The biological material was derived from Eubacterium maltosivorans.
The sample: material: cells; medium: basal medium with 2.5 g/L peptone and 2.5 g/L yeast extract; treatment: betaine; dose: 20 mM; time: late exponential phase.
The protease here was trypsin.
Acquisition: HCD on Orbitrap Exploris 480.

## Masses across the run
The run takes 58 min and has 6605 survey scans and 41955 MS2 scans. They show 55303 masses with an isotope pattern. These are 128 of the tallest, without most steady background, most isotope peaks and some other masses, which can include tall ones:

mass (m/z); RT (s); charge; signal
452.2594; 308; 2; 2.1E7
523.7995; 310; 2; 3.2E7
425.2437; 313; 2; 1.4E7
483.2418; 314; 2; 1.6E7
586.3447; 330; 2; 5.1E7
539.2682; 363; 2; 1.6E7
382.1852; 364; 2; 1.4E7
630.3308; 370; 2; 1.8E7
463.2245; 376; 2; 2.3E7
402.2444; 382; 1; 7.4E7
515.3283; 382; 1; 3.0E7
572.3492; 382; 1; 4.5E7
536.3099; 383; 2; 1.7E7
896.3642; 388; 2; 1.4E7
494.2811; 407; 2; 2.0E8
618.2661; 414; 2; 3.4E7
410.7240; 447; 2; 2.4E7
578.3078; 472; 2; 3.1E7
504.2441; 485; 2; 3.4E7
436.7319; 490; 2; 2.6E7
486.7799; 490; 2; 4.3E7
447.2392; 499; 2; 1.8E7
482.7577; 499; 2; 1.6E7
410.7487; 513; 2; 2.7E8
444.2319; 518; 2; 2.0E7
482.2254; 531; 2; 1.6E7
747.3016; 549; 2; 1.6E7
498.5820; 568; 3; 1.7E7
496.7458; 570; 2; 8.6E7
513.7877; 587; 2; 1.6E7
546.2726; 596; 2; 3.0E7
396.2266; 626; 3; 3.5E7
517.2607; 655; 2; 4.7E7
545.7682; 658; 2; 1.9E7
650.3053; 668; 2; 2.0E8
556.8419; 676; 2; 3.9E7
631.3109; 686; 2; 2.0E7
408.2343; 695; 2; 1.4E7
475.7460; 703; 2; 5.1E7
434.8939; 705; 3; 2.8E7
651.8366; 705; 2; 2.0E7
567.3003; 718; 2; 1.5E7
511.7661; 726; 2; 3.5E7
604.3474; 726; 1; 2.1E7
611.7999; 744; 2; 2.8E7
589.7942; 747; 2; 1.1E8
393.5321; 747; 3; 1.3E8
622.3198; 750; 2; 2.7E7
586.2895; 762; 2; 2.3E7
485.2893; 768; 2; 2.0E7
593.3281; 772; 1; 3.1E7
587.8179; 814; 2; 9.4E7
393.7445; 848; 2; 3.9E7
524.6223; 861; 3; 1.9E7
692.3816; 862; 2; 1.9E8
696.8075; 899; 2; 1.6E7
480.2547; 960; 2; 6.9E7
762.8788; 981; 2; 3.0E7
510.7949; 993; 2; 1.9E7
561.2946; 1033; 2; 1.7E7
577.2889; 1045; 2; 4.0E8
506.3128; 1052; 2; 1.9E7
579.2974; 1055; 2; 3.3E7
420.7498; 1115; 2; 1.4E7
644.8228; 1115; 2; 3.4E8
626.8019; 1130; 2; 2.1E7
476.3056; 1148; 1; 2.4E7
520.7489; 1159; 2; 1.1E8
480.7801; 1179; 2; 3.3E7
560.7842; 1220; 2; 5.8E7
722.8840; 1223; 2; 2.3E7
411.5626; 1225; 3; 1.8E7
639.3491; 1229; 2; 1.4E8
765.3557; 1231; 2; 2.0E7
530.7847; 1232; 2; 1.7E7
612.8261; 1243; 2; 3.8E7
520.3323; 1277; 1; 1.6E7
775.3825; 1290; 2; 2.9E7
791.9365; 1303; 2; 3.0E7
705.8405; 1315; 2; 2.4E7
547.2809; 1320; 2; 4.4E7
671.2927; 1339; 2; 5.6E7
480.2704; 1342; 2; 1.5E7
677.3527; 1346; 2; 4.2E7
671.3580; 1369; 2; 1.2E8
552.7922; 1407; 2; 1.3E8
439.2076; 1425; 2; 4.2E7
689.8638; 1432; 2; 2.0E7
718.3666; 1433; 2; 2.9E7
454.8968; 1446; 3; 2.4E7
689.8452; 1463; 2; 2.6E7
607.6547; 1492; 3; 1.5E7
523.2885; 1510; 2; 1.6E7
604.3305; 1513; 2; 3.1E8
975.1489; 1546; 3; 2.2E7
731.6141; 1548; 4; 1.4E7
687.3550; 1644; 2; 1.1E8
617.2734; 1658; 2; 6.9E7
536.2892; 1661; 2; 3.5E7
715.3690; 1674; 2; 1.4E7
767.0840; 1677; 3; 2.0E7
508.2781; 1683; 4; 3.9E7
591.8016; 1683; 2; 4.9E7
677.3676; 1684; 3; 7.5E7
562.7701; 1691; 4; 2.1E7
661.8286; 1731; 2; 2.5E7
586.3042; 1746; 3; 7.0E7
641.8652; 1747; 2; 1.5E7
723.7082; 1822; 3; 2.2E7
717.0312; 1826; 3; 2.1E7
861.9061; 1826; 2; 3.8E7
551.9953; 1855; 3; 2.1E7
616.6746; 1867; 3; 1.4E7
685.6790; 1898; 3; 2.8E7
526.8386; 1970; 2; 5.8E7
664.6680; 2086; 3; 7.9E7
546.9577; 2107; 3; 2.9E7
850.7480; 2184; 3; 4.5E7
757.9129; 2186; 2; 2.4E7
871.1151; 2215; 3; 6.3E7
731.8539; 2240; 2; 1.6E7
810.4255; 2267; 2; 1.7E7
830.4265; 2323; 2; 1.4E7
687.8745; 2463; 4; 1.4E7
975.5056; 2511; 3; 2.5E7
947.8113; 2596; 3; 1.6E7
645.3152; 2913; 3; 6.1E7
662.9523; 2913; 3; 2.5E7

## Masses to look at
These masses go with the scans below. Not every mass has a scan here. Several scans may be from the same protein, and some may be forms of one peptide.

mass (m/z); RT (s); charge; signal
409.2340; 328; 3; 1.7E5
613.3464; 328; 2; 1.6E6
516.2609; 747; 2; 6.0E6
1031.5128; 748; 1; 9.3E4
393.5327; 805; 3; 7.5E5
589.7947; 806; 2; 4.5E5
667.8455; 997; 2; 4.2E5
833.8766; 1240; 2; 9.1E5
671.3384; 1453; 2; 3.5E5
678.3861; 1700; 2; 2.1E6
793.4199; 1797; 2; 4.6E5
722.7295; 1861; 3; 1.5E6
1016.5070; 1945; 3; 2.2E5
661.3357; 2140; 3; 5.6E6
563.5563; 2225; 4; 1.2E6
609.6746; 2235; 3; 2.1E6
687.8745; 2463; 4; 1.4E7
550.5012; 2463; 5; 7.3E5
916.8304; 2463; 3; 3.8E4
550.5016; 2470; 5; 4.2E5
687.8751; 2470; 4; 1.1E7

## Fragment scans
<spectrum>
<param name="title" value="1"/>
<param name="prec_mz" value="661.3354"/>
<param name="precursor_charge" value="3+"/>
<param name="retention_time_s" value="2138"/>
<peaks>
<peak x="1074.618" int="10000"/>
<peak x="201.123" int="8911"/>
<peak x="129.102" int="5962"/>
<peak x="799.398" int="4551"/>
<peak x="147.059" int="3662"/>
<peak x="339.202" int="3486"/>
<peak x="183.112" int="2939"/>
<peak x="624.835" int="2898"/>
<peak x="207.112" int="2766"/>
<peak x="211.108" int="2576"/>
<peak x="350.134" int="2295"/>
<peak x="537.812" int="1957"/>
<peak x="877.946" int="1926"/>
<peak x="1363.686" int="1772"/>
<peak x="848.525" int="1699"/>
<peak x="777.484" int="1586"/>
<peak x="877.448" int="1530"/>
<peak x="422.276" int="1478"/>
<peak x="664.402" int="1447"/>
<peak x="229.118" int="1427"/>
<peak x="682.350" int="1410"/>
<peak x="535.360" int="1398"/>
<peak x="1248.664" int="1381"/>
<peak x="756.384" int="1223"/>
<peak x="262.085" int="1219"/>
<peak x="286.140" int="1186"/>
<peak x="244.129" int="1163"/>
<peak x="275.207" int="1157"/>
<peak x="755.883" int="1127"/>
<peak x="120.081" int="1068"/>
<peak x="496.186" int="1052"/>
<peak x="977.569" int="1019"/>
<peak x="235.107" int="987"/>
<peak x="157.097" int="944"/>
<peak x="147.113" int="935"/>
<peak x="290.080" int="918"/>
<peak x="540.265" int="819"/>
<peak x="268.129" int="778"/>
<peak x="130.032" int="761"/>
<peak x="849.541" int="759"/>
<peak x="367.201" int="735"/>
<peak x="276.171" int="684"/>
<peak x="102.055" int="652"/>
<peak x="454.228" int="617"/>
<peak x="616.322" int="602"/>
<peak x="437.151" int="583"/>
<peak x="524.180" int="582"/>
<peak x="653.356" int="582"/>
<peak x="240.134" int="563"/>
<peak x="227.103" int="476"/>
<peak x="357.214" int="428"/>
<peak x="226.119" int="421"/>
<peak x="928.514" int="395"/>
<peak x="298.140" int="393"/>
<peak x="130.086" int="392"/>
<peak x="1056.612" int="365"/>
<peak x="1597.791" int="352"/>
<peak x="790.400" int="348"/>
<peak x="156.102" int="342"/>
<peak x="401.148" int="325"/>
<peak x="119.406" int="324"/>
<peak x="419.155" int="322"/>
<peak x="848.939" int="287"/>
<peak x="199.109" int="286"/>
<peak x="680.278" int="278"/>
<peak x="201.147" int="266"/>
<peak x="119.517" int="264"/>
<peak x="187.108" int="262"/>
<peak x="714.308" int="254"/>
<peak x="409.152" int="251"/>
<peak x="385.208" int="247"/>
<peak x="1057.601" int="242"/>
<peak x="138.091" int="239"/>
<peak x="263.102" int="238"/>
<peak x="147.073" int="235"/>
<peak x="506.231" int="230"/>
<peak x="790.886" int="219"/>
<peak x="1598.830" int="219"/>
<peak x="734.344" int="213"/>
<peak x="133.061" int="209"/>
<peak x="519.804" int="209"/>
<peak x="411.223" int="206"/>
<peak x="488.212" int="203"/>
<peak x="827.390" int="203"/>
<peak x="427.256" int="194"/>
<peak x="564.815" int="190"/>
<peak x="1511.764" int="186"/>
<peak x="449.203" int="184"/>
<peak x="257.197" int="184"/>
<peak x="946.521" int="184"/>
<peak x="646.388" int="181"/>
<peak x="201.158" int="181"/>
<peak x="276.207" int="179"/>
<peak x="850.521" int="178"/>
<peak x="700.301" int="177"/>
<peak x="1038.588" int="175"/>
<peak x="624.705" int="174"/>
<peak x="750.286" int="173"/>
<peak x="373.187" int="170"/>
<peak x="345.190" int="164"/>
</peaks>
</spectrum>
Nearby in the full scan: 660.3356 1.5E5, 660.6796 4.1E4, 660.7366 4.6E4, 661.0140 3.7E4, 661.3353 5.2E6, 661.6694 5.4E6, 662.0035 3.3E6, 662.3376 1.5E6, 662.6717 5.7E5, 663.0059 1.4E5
Peak labels: y1 (147.11); y2 (275.21); y3 (422.28); y4 (535.36); y5 (664.40); y6 (777.48); y7 (848.53); y8 (977.57); y9 (1074.62); y9^2 (537.81); y10 (1248.66); y10^2 (624.84); y11 (1363.69); y11^2 (682.35); y12^2 (755.88); y13 (1597.79); y13^2 (799.40); y14^2 (848.94); y15^2 (877.45); b2 (229.12); b3 (286.14); b4 (385.21); y1-H2O (129.10); y1-NH3 (130.09); y2-H2O (257.20); y5-H2O (646.39); y9-H2O (1056.61); y10-NH3^2 (616.32); y13-H2O^2 (790.40); y13-NH3^2 (790.89); b2-H2O (211.11); b3-H2O (268.13); b4-H2O (367.20); b5-H2O (454.23); a1 (102.06); a2 (201.12); a4 (357.21); internal VG (157.10); internal VS (187.11); internal PE-CO (199.11); internal SF-CO (207.11); internal GVS-H2O (226.12); internal PE (227.10); internal SF (235.11); internal GVS (244.13); internal DC(pam)-CO (262.09); internal FD (263.10); internal FK (276.17); internal DC(pam) (290.08); internal PEA (298.14); internal SFD (350.13); internal C(pam)PE (401.15); internal PEAL (411.22); internal ALEI (427.26); internal FDC(pam) (437.15); internal VSFD (449.20); internal SFDC(pam) (524.18); internal PEALE (540.27); immonium F (120.08); y12^2 iso1 (756.38); y15^2 iso1 (877.95)
Rank 1: EVGVSFDC(pam)PEALEIFKK - fairly confident, 90%
Protein: Trimethylamine methyltransferase (CPZ25_013865, A0A4P9C9U6)

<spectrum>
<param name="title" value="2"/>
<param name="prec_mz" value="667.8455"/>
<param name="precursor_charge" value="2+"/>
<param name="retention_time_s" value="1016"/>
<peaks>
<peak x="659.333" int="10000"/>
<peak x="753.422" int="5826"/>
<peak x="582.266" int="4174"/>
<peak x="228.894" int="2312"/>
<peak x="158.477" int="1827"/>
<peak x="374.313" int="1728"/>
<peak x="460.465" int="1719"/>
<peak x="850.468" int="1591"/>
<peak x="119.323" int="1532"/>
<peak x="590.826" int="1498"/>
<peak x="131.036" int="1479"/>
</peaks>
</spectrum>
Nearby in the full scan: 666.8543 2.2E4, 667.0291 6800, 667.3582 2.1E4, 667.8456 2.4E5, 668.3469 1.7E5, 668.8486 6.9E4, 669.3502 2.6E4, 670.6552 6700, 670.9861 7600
Peak labels: y6 (753.42); b4 (582.27); p-NH3^2 (659.33)
Rank 1: RFYDKYVSTR - tentative, 60%
Protein: Trimethylamine methyltransferase (CPZ25_013865, A0A4P9C9U6), if the peptide is right

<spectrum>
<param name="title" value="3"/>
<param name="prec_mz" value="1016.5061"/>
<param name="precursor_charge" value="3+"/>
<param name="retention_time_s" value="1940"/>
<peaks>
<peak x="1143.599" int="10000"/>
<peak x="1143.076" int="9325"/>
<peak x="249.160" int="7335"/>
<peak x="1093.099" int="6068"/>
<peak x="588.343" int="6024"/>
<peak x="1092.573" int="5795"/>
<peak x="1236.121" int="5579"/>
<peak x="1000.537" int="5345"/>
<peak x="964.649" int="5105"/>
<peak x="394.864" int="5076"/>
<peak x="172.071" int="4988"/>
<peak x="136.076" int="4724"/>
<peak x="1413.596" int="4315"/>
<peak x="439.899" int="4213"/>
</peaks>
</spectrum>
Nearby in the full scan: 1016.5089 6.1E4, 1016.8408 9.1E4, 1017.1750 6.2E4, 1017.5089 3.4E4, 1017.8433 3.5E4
Peak labels: y6 (588.34); y10 (1000.54); y23^2 (1143.08); y24^2 (1236.12); a2 (249.16); internal NG (172.07); immonium Y (136.08)
Rank 1: YLNGEWTGGNDEGQTLAIKSPIDGSLVGR - tentative, 60%
Protein: NADP-dependent glyceraldehyde-3-phosphate dehydrogenase (CPZ25_001000, A0A4P9C3U5), if the peptide is right

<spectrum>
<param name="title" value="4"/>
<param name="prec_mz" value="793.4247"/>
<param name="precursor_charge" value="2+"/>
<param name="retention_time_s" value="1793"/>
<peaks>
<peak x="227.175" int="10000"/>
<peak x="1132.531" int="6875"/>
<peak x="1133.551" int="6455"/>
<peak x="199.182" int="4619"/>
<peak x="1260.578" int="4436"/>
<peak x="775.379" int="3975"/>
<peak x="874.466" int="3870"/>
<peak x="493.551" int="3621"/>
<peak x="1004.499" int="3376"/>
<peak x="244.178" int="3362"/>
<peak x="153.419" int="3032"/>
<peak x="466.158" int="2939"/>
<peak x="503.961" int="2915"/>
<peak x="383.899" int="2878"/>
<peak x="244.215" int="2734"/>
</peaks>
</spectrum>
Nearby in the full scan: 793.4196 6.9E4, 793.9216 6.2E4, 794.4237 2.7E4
Peak labels: y7 (775.38); y10 (1132.53); y11 (1260.58); b2 (227.18); a2 (199.18)
Rank 1: ILVQEEVADELAEK - fairly confident, 90%
Protein: NADP-dependent glyceraldehyde-3-phosphate dehydrogenase (CPZ25_001000, A0A4P9C3U5)

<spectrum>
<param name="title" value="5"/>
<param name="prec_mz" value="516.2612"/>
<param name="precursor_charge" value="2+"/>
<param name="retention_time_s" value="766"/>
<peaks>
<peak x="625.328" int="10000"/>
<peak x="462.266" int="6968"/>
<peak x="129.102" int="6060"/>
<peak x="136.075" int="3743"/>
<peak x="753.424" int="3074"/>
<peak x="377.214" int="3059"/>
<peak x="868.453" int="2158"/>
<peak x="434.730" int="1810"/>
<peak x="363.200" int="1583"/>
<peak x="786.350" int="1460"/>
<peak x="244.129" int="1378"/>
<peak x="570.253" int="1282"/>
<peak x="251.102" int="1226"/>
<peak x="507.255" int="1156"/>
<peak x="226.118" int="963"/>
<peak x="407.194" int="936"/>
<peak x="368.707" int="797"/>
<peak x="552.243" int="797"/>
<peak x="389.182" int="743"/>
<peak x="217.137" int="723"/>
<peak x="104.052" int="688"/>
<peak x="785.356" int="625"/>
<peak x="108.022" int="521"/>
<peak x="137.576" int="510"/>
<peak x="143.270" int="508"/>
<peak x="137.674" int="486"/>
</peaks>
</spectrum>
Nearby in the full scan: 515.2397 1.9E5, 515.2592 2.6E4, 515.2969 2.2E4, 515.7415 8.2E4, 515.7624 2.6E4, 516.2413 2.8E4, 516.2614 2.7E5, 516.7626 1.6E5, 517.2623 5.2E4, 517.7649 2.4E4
Peak labels: y3 (363.20); y4 (462.27); y5 (625.33); y6 (753.42); y6^2 (377.21); y7 (868.45); y7^2 (434.73); b3 (407.19); b4 (570.25); y6-NH3^2 (368.71); b3-H2O (389.18); b4-H2O (552.24); a2 (251.10); p-H2O^2 (507.26); internal DK (244.13); immonium Y (136.08)
Rank 1: YDKYVSTR - confident, 99%
Protein: Trimethylamine methyltransferase (CPZ25_013865, A0A4P9C9U6)

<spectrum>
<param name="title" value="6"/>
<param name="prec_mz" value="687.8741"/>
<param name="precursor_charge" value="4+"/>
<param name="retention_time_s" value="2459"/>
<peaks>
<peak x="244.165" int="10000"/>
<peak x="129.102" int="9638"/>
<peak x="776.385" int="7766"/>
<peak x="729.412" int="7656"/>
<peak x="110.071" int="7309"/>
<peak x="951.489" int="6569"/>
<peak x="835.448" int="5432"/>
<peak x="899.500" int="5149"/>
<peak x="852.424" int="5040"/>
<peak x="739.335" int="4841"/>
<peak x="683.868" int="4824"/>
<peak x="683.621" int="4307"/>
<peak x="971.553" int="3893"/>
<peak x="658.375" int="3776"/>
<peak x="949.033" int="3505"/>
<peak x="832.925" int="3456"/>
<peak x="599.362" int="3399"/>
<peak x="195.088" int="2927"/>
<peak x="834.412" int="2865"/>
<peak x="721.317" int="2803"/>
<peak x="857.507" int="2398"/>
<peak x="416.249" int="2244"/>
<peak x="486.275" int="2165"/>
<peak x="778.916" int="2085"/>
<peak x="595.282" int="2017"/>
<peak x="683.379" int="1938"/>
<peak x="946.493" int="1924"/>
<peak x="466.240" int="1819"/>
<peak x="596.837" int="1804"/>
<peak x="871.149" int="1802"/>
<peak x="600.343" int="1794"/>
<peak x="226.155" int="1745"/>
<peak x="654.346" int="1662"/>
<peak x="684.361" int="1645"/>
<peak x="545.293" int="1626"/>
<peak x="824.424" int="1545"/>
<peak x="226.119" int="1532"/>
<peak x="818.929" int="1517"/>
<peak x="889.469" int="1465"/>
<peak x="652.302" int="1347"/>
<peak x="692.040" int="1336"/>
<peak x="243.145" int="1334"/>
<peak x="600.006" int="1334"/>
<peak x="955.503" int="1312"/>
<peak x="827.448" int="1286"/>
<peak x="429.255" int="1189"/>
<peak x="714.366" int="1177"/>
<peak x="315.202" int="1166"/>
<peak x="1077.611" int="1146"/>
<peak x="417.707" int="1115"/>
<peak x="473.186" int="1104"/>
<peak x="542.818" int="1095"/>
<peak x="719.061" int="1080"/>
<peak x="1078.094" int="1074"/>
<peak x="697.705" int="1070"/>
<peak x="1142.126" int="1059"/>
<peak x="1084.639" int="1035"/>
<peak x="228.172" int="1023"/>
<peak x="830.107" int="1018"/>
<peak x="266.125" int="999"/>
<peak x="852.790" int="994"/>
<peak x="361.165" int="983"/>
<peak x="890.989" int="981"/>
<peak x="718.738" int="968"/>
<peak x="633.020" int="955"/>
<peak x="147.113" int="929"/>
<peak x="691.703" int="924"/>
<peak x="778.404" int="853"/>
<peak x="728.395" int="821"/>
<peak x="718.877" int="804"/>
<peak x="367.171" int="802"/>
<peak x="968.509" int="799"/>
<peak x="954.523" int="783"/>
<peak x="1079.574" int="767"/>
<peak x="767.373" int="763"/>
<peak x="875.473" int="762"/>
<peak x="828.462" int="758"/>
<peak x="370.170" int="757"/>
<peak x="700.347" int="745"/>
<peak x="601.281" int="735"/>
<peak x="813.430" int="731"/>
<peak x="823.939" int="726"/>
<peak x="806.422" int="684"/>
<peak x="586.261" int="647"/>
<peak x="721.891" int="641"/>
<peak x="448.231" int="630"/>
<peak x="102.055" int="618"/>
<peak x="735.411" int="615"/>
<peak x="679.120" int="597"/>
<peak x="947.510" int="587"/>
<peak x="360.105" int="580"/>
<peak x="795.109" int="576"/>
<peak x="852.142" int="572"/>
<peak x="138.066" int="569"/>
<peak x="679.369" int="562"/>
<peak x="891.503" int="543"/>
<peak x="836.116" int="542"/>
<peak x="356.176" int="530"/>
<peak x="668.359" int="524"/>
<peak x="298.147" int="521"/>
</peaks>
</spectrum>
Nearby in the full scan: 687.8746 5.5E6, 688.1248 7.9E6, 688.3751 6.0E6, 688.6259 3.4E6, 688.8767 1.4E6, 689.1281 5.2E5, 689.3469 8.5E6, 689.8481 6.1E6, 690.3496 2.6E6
Peak labels: y1 (147.11); y2 (244.17); y3 (315.20); y4 (416.25); y5 (545.29); y6 (658.38); y7 (729.41); y8 (857.51); y8^2 (429.26); y9 (971.55); y9^2 (486.28); y10 (1084.64); y10^2 (542.82); y11^2 (599.36); y14^2 (778.92); y15^2 (835.45); y16^2 (899.50); y16^3 (600.01); y17^2 (949.03); y17^3 (633.02); y20^2 (1077.61); y20^3 (718.74); y21^2 (1142.13); y23^3 (828.46); y24^3 (852.14); y25^3 (871.15); b2 (195.09); b3 (266.13); b4 (367.17); b5 (466.24); b6 (595.28); b6^2 (298.15); b7 (652.30); b8 (739.34); b8^2 (370.17); b9 (852.42); b10 (951.49); b11 (1079.57); b12^2 (596.84); b13^2 (654.35); b14^2 (718.88); b15^2 (776.39); b16^2 (832.93); b17^2 (889.47); b18^2 (946.49); b20^3 (697.71); b21^3 (735.41); b22^3 (778.40); y1-H2O (129.10); y2-H2O (226.16); y9-NH3 (954.52); y16-NH3^2 (890.99); b5-H2O (448.23); b8-H2O (721.32); b8-H2O^2 (361.17); b9-H2O (834.41); b9-H2O^2 (417.71); b15-H2O^2 (767.37); b16-NH3^2 (824.42); p-H2O^4 (683.38); p-NH3^4 (683.62); internal VK (228.17); internal NK (243.15); internal DED (360.11); internal IDED (473.19); immonium E (102.06); immonium H (110.07); y16^3 iso1 (600.34); p-NH3^4 iso1 (683.87)
Rank 1: HGATVEGSIVKIDEDLLNKALETAPK - confident, 99%
Protein: Trimethylamine methyltransferase (CPZ25_013865, A0A4P9C9U6)

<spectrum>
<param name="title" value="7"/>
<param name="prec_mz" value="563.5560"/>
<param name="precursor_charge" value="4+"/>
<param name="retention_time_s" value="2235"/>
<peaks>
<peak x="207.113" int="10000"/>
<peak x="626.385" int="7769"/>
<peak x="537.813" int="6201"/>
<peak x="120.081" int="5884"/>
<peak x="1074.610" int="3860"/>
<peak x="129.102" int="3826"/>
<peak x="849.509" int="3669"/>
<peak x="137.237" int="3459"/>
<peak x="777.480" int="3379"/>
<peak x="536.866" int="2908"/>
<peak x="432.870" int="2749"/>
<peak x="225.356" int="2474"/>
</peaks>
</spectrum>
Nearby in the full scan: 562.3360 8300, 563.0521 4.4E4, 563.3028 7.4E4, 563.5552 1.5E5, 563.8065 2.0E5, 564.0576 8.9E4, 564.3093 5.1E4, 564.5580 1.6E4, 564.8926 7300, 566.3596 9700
Against scan 1, this peptide measures about 269.21 Da heavier. Recurring here: scan 1's y6, y9 and y9^2.
Peak labels: y6 (777.48); y9 (1074.61); y9^2 (537.81); b6 (626.39); y1-H2O (129.10); immonium F (120.08)
Rank 1: VLKEVGVSFDCPEALEIFKK - tentative, 60%
Protein: Trimethylamine methyltransferase (CPZ25_013865, A0A4P9C9U6), if the peptide is right

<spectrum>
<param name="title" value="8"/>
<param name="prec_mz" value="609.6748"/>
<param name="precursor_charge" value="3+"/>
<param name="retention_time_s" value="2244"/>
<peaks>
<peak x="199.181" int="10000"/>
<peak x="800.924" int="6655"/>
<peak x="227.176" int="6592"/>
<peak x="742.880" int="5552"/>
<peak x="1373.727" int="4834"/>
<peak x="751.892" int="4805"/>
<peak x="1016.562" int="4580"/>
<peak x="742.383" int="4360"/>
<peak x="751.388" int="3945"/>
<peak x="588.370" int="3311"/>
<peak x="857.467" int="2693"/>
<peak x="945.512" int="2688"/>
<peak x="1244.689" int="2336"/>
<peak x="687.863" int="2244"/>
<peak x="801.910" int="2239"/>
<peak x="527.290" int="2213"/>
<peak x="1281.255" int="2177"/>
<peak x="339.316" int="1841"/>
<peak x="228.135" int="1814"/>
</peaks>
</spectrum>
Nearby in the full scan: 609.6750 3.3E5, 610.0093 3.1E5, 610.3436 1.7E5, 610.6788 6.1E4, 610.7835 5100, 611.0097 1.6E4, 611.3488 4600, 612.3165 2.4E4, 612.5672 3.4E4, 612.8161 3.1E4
Compared with scan 4, the neutral mass is about 241.17 Da heavier. Shared peaks include scan 4's b2. Shifted by that mass: scan 4's y7 to 1016.56 (y9 here), y10 to 1373.73 (y12 here).
Peak labels: y5 (588.37); y9 (1016.56); y12 (1373.73); y13^2 (751.39); y14^2 (800.92); y15^2 (857.47); b2 (227.18); y13-H2O^2 (742.38); y13-NH3^2 (742.88); a2 (199.18); internal VQ (228.14); y13^2 iso1 (751.89)
Rank 1: ILVQEEVADELAEKLK - confident, 99%
Protein: NADP-dependent glyceraldehyde-3-phosphate dehydrogenase (CPZ25_001000, A0A4P9C3U5)

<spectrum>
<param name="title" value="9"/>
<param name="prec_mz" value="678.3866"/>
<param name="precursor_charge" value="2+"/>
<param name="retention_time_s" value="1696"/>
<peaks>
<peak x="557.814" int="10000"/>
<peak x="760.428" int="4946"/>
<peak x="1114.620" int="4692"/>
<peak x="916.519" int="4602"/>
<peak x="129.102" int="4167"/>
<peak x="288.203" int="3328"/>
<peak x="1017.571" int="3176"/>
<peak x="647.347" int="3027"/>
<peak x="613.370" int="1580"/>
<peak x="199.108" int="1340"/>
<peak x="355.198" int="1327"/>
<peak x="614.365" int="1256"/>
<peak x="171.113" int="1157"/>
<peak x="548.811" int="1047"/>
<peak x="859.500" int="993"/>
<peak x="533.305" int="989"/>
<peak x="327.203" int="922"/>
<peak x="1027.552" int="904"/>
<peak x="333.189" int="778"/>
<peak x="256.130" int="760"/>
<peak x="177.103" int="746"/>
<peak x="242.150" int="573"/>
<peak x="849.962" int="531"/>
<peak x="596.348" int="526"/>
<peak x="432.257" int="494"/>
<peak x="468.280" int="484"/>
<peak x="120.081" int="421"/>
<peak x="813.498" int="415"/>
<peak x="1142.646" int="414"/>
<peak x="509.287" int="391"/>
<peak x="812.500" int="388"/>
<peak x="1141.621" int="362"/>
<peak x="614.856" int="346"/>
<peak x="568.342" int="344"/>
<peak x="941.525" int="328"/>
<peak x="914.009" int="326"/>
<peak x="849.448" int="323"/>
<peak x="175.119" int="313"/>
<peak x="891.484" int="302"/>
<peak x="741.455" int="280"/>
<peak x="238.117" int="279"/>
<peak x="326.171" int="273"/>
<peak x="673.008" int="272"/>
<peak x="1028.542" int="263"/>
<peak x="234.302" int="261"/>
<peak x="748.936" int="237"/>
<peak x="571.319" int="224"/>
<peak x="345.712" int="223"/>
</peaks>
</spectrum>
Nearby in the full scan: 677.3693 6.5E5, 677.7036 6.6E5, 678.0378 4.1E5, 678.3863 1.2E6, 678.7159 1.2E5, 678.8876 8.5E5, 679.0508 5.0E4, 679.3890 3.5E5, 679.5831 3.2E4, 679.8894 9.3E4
Peak labels: y1 (175.12); y3 (333.19); y4 (432.26); y5 (533.31); y6 (647.35); y7 (760.43); y8 (859.50); y9 (916.52); y10 (1017.57); y10^2 (509.29); y11 (1114.62); y11^2 (557.81); y12^2 (614.37); b3 (242.15); b7 (596.35); y11-H2O^2 (548.81); a7 (568.34); internal GL (171.11); internal PT (199.11); internal PTG-H2O (238.12); internal PTG (256.13); internal VLN (327.20); internal PTGV (355.20); internal PTGVL (468.28)
Rank 1: AGLPTGVLNTVTGR - confident, 99%
Protein: NADP-dependent glyceraldehyde-3-phosphate dehydrogenase (CPZ25_001000, A0A4P9C3U5)

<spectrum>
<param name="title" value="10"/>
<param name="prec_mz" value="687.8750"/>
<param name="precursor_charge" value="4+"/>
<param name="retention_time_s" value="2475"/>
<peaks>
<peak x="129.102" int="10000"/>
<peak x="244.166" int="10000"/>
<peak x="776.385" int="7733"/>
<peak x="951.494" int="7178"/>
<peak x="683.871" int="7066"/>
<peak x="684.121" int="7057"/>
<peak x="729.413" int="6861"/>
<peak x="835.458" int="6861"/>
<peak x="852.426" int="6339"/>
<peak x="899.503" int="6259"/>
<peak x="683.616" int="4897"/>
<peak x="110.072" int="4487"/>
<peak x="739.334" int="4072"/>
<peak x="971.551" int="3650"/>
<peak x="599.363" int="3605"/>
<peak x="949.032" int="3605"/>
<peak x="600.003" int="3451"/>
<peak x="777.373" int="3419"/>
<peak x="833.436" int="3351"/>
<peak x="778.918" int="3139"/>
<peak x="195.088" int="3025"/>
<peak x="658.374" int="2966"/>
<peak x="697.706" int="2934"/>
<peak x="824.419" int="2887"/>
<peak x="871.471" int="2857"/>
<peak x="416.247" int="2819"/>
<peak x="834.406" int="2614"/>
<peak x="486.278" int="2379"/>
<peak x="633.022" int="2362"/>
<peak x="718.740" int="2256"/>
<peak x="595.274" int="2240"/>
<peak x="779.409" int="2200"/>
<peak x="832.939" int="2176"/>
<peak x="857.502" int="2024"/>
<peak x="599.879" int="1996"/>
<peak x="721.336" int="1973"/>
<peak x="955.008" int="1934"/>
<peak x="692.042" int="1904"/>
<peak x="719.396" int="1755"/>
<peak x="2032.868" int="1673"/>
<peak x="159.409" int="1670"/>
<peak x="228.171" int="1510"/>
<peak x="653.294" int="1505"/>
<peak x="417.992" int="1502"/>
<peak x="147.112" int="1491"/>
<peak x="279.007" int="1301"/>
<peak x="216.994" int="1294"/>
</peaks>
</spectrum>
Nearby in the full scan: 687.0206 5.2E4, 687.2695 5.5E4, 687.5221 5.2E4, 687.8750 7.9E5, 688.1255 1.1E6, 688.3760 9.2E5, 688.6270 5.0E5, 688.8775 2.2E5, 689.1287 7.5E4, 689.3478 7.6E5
Same precursor as scan 6 and at about the same time. Shared peaks include scan 6's y11^2, y14^2, y15^2, y16^2, y16^3, y17^2, y17^3 and y20^3.
Peak labels: y1 (147.11); y2 (244.17); y4 (416.25); y6 (658.37); y7 (729.41); y8 (857.50); y9 (971.55); y9^2 (486.28); y11^2 (599.36); y14^2 (778.92); y15^2 (835.46); y16^2 (899.50); y16^3 (600.00); y17^2 (949.03); y17^3 (633.02); y20^3 (718.74); b2 (195.09); b6 (595.27); b8 (739.33); b9 (852.43); b10 (951.49); b15^2 (776.39); b16^2 (832.94); b20^3 (697.71); y1-H2O (129.10); b8-H2O (721.34); b9-H2O (834.41); b16-NH3^2 (824.42); p-NH3^4 (683.62); internal VK (228.17); immonium H (110.07); p-NH3^4 iso1 (683.87); p-NH3^4 iso2 (684.12); b16^2 iso1 (833.44)
Rank 1: HGATVEGSIVKIDEDLLNKALETAPK - confident, 99%
Protein: Trimethylamine methyltransferase (CPZ25_013865, A0A4P9C9U6)

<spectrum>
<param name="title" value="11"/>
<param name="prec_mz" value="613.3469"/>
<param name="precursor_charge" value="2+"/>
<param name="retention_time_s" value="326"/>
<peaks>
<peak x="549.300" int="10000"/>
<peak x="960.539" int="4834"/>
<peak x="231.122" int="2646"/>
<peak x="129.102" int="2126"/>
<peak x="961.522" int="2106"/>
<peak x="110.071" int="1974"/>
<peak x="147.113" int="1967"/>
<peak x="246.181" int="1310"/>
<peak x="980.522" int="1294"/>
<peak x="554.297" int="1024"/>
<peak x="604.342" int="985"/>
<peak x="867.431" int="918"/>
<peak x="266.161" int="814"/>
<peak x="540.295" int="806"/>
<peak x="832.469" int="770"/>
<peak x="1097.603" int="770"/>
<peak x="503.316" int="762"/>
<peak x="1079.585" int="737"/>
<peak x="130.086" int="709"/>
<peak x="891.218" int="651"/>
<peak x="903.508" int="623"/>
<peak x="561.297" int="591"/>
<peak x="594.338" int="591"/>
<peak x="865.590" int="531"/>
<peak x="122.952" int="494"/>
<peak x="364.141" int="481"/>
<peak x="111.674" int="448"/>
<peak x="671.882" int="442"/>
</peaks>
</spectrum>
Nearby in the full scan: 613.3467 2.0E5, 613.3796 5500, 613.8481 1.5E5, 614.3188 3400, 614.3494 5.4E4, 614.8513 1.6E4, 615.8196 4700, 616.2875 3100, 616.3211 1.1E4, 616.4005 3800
Peak labels: y1 (147.11); y2 (246.18); y5 (503.32); y8 (832.47); y9 (903.51); y10 (960.54); y11 (1097.60); y11^2 (549.30); b2 (266.16); b6 (594.34); b9 (867.43); b10 (980.52); b11 (1079.59); b11^2 (540.30); y1-H2O (129.10); y1-NH3 (130.09); p-H2O^2 (604.34); immonium H (110.07)
Rank 1: KHGATVEGSIVK - confident, 99%
Protein: Trimethylamine methyltransferase (CPZ25_013865, A0A4P9C9U6)

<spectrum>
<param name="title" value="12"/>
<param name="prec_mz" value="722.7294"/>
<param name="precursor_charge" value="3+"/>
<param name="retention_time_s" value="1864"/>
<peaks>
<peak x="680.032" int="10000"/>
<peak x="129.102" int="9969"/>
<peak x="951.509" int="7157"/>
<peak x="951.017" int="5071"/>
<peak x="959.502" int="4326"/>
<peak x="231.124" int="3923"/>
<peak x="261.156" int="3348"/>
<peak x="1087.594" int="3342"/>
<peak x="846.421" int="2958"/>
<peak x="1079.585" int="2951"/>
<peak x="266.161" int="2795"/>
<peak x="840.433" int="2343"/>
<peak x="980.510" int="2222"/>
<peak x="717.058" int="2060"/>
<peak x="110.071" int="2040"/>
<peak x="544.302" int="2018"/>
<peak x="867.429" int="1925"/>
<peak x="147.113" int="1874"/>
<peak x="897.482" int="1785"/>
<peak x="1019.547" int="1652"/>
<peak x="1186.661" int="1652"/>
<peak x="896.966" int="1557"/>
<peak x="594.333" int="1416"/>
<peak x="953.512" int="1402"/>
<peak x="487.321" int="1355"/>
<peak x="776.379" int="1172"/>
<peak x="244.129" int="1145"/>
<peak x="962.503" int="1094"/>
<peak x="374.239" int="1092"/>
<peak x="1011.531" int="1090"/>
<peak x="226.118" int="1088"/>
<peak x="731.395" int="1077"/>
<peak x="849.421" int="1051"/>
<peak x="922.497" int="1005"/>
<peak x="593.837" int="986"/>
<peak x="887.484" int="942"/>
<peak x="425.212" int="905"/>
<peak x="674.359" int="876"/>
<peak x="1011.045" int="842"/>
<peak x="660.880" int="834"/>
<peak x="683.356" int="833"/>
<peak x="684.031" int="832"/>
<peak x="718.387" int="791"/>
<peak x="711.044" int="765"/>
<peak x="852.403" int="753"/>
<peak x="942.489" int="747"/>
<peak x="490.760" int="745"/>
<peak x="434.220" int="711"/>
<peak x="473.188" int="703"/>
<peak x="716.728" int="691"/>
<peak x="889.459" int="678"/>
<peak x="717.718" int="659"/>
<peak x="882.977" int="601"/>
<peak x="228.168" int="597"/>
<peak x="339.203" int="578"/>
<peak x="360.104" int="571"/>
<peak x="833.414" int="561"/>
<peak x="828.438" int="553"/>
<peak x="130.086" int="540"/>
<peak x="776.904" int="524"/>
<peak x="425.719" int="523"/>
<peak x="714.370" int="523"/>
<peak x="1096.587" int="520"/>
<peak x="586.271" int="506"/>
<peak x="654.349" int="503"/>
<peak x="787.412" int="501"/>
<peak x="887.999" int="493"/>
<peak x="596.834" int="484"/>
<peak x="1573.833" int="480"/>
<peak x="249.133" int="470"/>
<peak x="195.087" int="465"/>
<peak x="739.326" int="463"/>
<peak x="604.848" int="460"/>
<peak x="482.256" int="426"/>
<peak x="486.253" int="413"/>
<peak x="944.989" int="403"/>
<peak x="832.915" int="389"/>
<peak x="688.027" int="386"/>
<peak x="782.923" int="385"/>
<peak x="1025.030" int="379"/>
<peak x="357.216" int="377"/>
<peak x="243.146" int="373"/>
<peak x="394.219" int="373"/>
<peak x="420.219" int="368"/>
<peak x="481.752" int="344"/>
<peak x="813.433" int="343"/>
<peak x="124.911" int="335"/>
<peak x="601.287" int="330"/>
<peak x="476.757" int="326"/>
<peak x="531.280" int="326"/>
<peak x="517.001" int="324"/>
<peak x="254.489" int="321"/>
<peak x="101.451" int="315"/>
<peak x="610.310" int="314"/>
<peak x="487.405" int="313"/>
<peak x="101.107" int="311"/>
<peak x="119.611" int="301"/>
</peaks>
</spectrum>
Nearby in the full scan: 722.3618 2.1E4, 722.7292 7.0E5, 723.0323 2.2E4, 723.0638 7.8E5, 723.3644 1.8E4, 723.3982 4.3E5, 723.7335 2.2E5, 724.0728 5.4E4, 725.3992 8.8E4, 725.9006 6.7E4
Compared with scan 11, this peptide measures about 940.49 Da heavier. Shared peaks include that scan's b2, b6, b9, b10, b11 and y1. Shifted by that mass, divided by the ion's charge: that scan's y2 to 1186.66 (y10 here), y11^2 to 1019.55 (y19^2 here).
Peak labels: y1 (147.11); y2 (261.16); y3 (374.24); y4 (487.32); y6 (731.40); y7 (846.42); y8 (959.50); y9 (1087.59); y9^2 (544.30); y10 (1186.66); y10^2 (593.84); y17^2 (922.50); y18^2 (951.02); y19^2 (1019.55); y19^3 (680.03); b2 (266.16); b4 (394.22); b6 (594.33); b9 (867.43); b9^2 (434.22); b10 (980.51); b10^2 (490.76); b11 (1079.59); b13^2 (660.88); b14^2 (718.39); b15^2 (782.92); b16^2 (840.43); b17^2 (896.97); b18^2 (953.51); y1-H2O (129.10); y1-NH3 (130.09); y2-H2O (243.15); y2-NH3 (244.13); y3-NH3 (357.22); y6-NH3 (714.37); y8-NH3 (942.49); y19-NH3^2 (1011.05); b2-NH3 (249.13); b9-H2O (849.42); b9-H2O^2 (425.21); b10-H2O (962.50); b10-H2O^2 (481.75); b10-NH3^2 (482.26); b18-NH3^2 (944.99); a1 (101.11); p-H2O^3 (716.73); p-NH3^3 (717.06); internal HG (195.09); internal VK (228.17); internal DED (360.10); internal IDED (473.19); internal KIDE (486.25); immonium H (110.07)
Rank 1: KHGATVEGSIVKIDEDLLNK - confident, 99%
Protein: Trimethylamine methyltransferase (CPZ25_013865, A0A4P9C9U6)

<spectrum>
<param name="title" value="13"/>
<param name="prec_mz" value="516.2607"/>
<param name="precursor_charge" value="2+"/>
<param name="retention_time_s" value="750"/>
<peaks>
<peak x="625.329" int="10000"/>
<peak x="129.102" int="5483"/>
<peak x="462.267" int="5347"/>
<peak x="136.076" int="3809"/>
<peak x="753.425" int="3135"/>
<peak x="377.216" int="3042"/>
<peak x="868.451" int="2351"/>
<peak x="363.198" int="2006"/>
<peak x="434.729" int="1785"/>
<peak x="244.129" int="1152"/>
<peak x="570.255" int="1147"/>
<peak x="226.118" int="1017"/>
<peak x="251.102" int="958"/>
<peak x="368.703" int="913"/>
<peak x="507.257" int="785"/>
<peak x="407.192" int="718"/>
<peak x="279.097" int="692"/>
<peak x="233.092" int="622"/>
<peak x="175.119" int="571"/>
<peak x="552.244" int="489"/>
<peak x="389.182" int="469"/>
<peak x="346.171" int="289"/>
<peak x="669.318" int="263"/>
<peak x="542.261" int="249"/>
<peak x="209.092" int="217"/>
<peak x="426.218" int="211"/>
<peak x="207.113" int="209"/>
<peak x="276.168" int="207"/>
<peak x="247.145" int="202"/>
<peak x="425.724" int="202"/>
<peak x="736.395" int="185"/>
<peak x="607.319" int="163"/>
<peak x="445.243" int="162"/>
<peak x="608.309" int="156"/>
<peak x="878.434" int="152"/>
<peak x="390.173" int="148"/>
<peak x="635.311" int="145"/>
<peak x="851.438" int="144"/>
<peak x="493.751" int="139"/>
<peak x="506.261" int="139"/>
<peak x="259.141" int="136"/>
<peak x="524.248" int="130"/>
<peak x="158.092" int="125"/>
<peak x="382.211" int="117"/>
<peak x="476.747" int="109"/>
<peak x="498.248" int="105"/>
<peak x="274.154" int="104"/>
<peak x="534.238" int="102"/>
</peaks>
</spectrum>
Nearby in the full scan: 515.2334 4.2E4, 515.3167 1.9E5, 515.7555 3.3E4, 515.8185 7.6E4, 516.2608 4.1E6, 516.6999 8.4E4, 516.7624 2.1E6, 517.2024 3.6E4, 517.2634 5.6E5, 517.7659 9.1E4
The same precursor as scan 5 and at about the same time. The peaks in common include that scan's b4, y3, y4, y5, y6, y6^2, y7 and y7^2.
Peak labels: y1 (175.12); y2 (276.17); y3 (363.20); y4 (462.27); y5 (625.33); y6 (753.43); y6^2 (377.22); y7 (868.45); y7^2 (434.73); b2 (279.10); b3 (407.19); b4 (570.26); b5 (669.32); y1-NH3 (158.09); y2-NH3 (259.14); y3-NH3 (346.17); y4-NH3 (445.24); y5-H2O (607.32); y5-NH3 (608.31); y6-NH3 (736.40); y6-NH3^2 (368.70); y7-H2O^2 (425.72); y7-NH3^2 (426.22); b3-H2O (389.18); b4-H2O (552.24); a2 (251.10); a4 (542.26); p-H2O^2 (507.26); internal DK (244.13); internal DKYV (506.26); immonium Y (136.08)
Rank 1: YDKYVSTR - confident, 99%
Protein: Trimethylamine methyltransferase (CPZ25_013865, A0A4P9C9U6)

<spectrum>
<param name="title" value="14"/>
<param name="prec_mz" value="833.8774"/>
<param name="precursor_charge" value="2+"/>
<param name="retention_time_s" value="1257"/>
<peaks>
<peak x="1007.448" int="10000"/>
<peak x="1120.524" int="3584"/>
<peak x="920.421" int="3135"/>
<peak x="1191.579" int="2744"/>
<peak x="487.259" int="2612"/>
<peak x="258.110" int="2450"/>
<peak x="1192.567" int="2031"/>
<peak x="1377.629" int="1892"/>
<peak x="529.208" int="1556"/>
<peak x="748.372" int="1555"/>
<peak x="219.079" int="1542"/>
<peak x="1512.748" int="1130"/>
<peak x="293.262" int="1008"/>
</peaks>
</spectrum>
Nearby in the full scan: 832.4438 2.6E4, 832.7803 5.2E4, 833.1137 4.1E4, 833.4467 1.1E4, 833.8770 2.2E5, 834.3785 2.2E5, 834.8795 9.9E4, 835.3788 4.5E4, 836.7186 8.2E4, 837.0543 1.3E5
Peak labels: y5 (487.26); y7 (748.37); y9 (920.42); y10 (1007.45); y11 (1120.52); y12 (1191.58); y14 (1377.63); b2 (219.08); b6-H2O (529.21)
Rank 1: SMAGEAISGDNFPGGTR - confident, 99%
Protein: NADP-dependent glyceraldehyde-3-phosphate dehydrogenase (CPZ25_001000, A0A4P9C3U5)

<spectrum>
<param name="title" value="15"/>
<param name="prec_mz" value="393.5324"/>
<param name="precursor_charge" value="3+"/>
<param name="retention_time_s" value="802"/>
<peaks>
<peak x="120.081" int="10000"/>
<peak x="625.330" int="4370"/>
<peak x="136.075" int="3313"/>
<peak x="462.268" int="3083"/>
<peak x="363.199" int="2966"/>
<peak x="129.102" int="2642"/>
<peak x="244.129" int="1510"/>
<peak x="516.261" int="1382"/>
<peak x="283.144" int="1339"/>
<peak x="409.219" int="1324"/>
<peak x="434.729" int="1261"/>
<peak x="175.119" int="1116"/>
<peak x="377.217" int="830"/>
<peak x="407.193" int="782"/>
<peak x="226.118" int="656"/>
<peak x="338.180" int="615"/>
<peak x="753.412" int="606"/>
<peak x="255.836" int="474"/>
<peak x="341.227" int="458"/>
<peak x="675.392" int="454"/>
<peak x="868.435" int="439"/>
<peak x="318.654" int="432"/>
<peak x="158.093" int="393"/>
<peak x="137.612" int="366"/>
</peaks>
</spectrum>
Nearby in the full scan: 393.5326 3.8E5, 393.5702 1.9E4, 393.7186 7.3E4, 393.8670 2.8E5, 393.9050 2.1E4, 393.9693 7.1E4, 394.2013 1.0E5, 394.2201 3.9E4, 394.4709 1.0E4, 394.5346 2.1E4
Against scan 5, the neutral mass is about 147.07 Da heavier. Recurring here: that scan's y3, y4, y5, y6^2 and y7^2.
Peak labels: y1 (175.12); y3 (363.20); y4 (462.27); y5 (625.33); y6^2 (377.22); y7^2 (434.73); y8^2 (516.26); y1-NH3 (158.09); a2 (283.14); internal DK (244.13); internal YDK (407.19); immonium F (120.08); immonium Y (136.08)
Rank 1: FYDKYVSTR - confident, 99%
Protein: Trimethylamine methyltransferase (CPZ25_013865, A0A4P9C9U6)

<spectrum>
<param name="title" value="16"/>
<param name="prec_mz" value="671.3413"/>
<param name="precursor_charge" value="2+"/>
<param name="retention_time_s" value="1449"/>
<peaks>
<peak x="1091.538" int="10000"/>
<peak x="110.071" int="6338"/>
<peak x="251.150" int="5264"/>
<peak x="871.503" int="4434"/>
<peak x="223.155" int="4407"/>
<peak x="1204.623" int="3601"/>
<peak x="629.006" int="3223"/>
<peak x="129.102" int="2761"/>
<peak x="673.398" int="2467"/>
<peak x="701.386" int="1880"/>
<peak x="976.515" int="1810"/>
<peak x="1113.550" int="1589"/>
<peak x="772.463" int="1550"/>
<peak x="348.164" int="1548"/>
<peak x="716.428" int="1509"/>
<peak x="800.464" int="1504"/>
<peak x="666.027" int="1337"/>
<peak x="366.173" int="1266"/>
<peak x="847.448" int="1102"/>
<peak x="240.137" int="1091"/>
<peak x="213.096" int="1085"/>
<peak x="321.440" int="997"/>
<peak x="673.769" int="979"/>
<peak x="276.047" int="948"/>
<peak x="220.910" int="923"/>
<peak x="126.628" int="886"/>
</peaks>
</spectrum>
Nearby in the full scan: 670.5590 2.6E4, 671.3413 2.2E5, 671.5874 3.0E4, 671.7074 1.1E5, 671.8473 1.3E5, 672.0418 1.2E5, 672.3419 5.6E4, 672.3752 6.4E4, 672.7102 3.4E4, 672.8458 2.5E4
Peak labels: y6 (716.43); y8 (976.52); y9 (1091.54); y10 (1204.62); b2 (251.15); b3 (366.17); b3-H2O (348.16); a2 (223.16); immonium H (110.07)
Rank 1: HLDEMTEVLVR - fairly confident, 90%
Protein: NADP-dependent glyceraldehyde-3-phosphate dehydrogenase (CPZ25_001000, A0A4P9C3U5)

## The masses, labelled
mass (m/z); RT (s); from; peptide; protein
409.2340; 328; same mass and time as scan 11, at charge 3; KHGATVEGSIVK; Trimethylamine methyltransferase (A0A4P9C9U6)
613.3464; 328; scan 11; KHGATVEGSIVK; Trimethylamine methyltransferase (A0A4P9C9U6)
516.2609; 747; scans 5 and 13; YDKYVSTR; Trimethylamine methyltransferase (A0A4P9C9U6)
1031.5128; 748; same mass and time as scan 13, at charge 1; YDKYVSTR; Trimethylamine methyltransferase (A0A4P9C9U6)
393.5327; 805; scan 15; FYDKYVSTR; Trimethylamine methyltransferase (A0A4P9C9U6)
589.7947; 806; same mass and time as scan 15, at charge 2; FYDKYVSTR; Trimethylamine methyltransferase (A0A4P9C9U6)
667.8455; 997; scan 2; RFYDKYVSTR (uncertain); Trimethylamine methyltransferase (A0A4P9C9U6), if the peptide is right
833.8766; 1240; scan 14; SMAGEAISGDNFPGGTR; NADP-dependent glyceraldehyde-3-phosphate dehydrogenase (A0A4P9C3U5)
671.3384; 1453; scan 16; HLDEMTEVLVR; NADP-dependent glyceraldehyde-3-phosphate dehydrogenase (A0A4P9C3U5)
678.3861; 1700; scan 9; AGLPTGVLNTVTGR; NADP-dependent glyceraldehyde-3-phosphate dehydrogenase (A0A4P9C3U5)
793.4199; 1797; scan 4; ILVQEEVADELAEK; NADP-dependent glyceraldehyde-3-phosphate dehydrogenase (A0A4P9C3U5)
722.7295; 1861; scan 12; KHGATVEGSIVKIDEDLLNK; Trimethylamine methyltransferase (A0A4P9C9U6)
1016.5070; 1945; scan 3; YLNGEWTGGNDEGQTLAIKSPIDGSLVGR (uncertain); NADP-dependent glyceraldehyde-3-phosphate dehydrogenase (A0A4P9C3U5), if the peptide is right
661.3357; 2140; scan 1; EVGVSFDC(pam)PEALEIFKK; Trimethylamine methyltransferase (A0A4P9C9U6)
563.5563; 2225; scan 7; VLKEVGVSFDCPEALEIFKK (uncertain); Trimethylamine methyltransferase (A0A4P9C9U6), if the peptide is right
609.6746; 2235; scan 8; ILVQEEVADELAEKLK; NADP-dependent glyceraldehyde-3-phosphate dehydrogenase (A0A4P9C3U5)
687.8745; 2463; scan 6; HGATVEGSIVKIDEDLLNKALETAPK; Trimethylamine methyltransferase (A0A4P9C9U6)
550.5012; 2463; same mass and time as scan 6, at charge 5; HGATVEGSIVKIDEDLLNKALETAPK; Trimethylamine methyltransferase (A0A4P9C9U6)
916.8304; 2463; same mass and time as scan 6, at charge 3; HGATVEGSIVKIDEDLLNKALETAPK; Trimethylamine methyltransferase (A0A4P9C9U6)
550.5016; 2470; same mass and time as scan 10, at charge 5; HGATVEGSIVKIDEDLLNKALETAPK; Trimethylamine methyltransferase (A0A4P9C9U6)
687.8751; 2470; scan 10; HGATVEGSIVKIDEDLLNKALETAPK; Trimethylamine methyltransferase (A0A4P9C9U6)

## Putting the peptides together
- Scans 1, 5, 6, 10, 11, 12, 13 and 15: 6 peptides of Trimethylamine methyltransferase (CPZ25_013865, A0A4P9C9U6). These scans cover residues 7-15 and 30-72 of its 485 residues. Scans 2 and 7 may belong here too.
- Scans 4, 8, 9, 14 and 16: 5 peptides of NADP-dependent glyceraldehyde-3-phosphate dehydrogenase (CPZ25_001000, A0A4P9C3U5). These scans cover residues 93-103, 132-148, 211-224 and 305-320 of its 493 residues. Scan 3 may belong here too.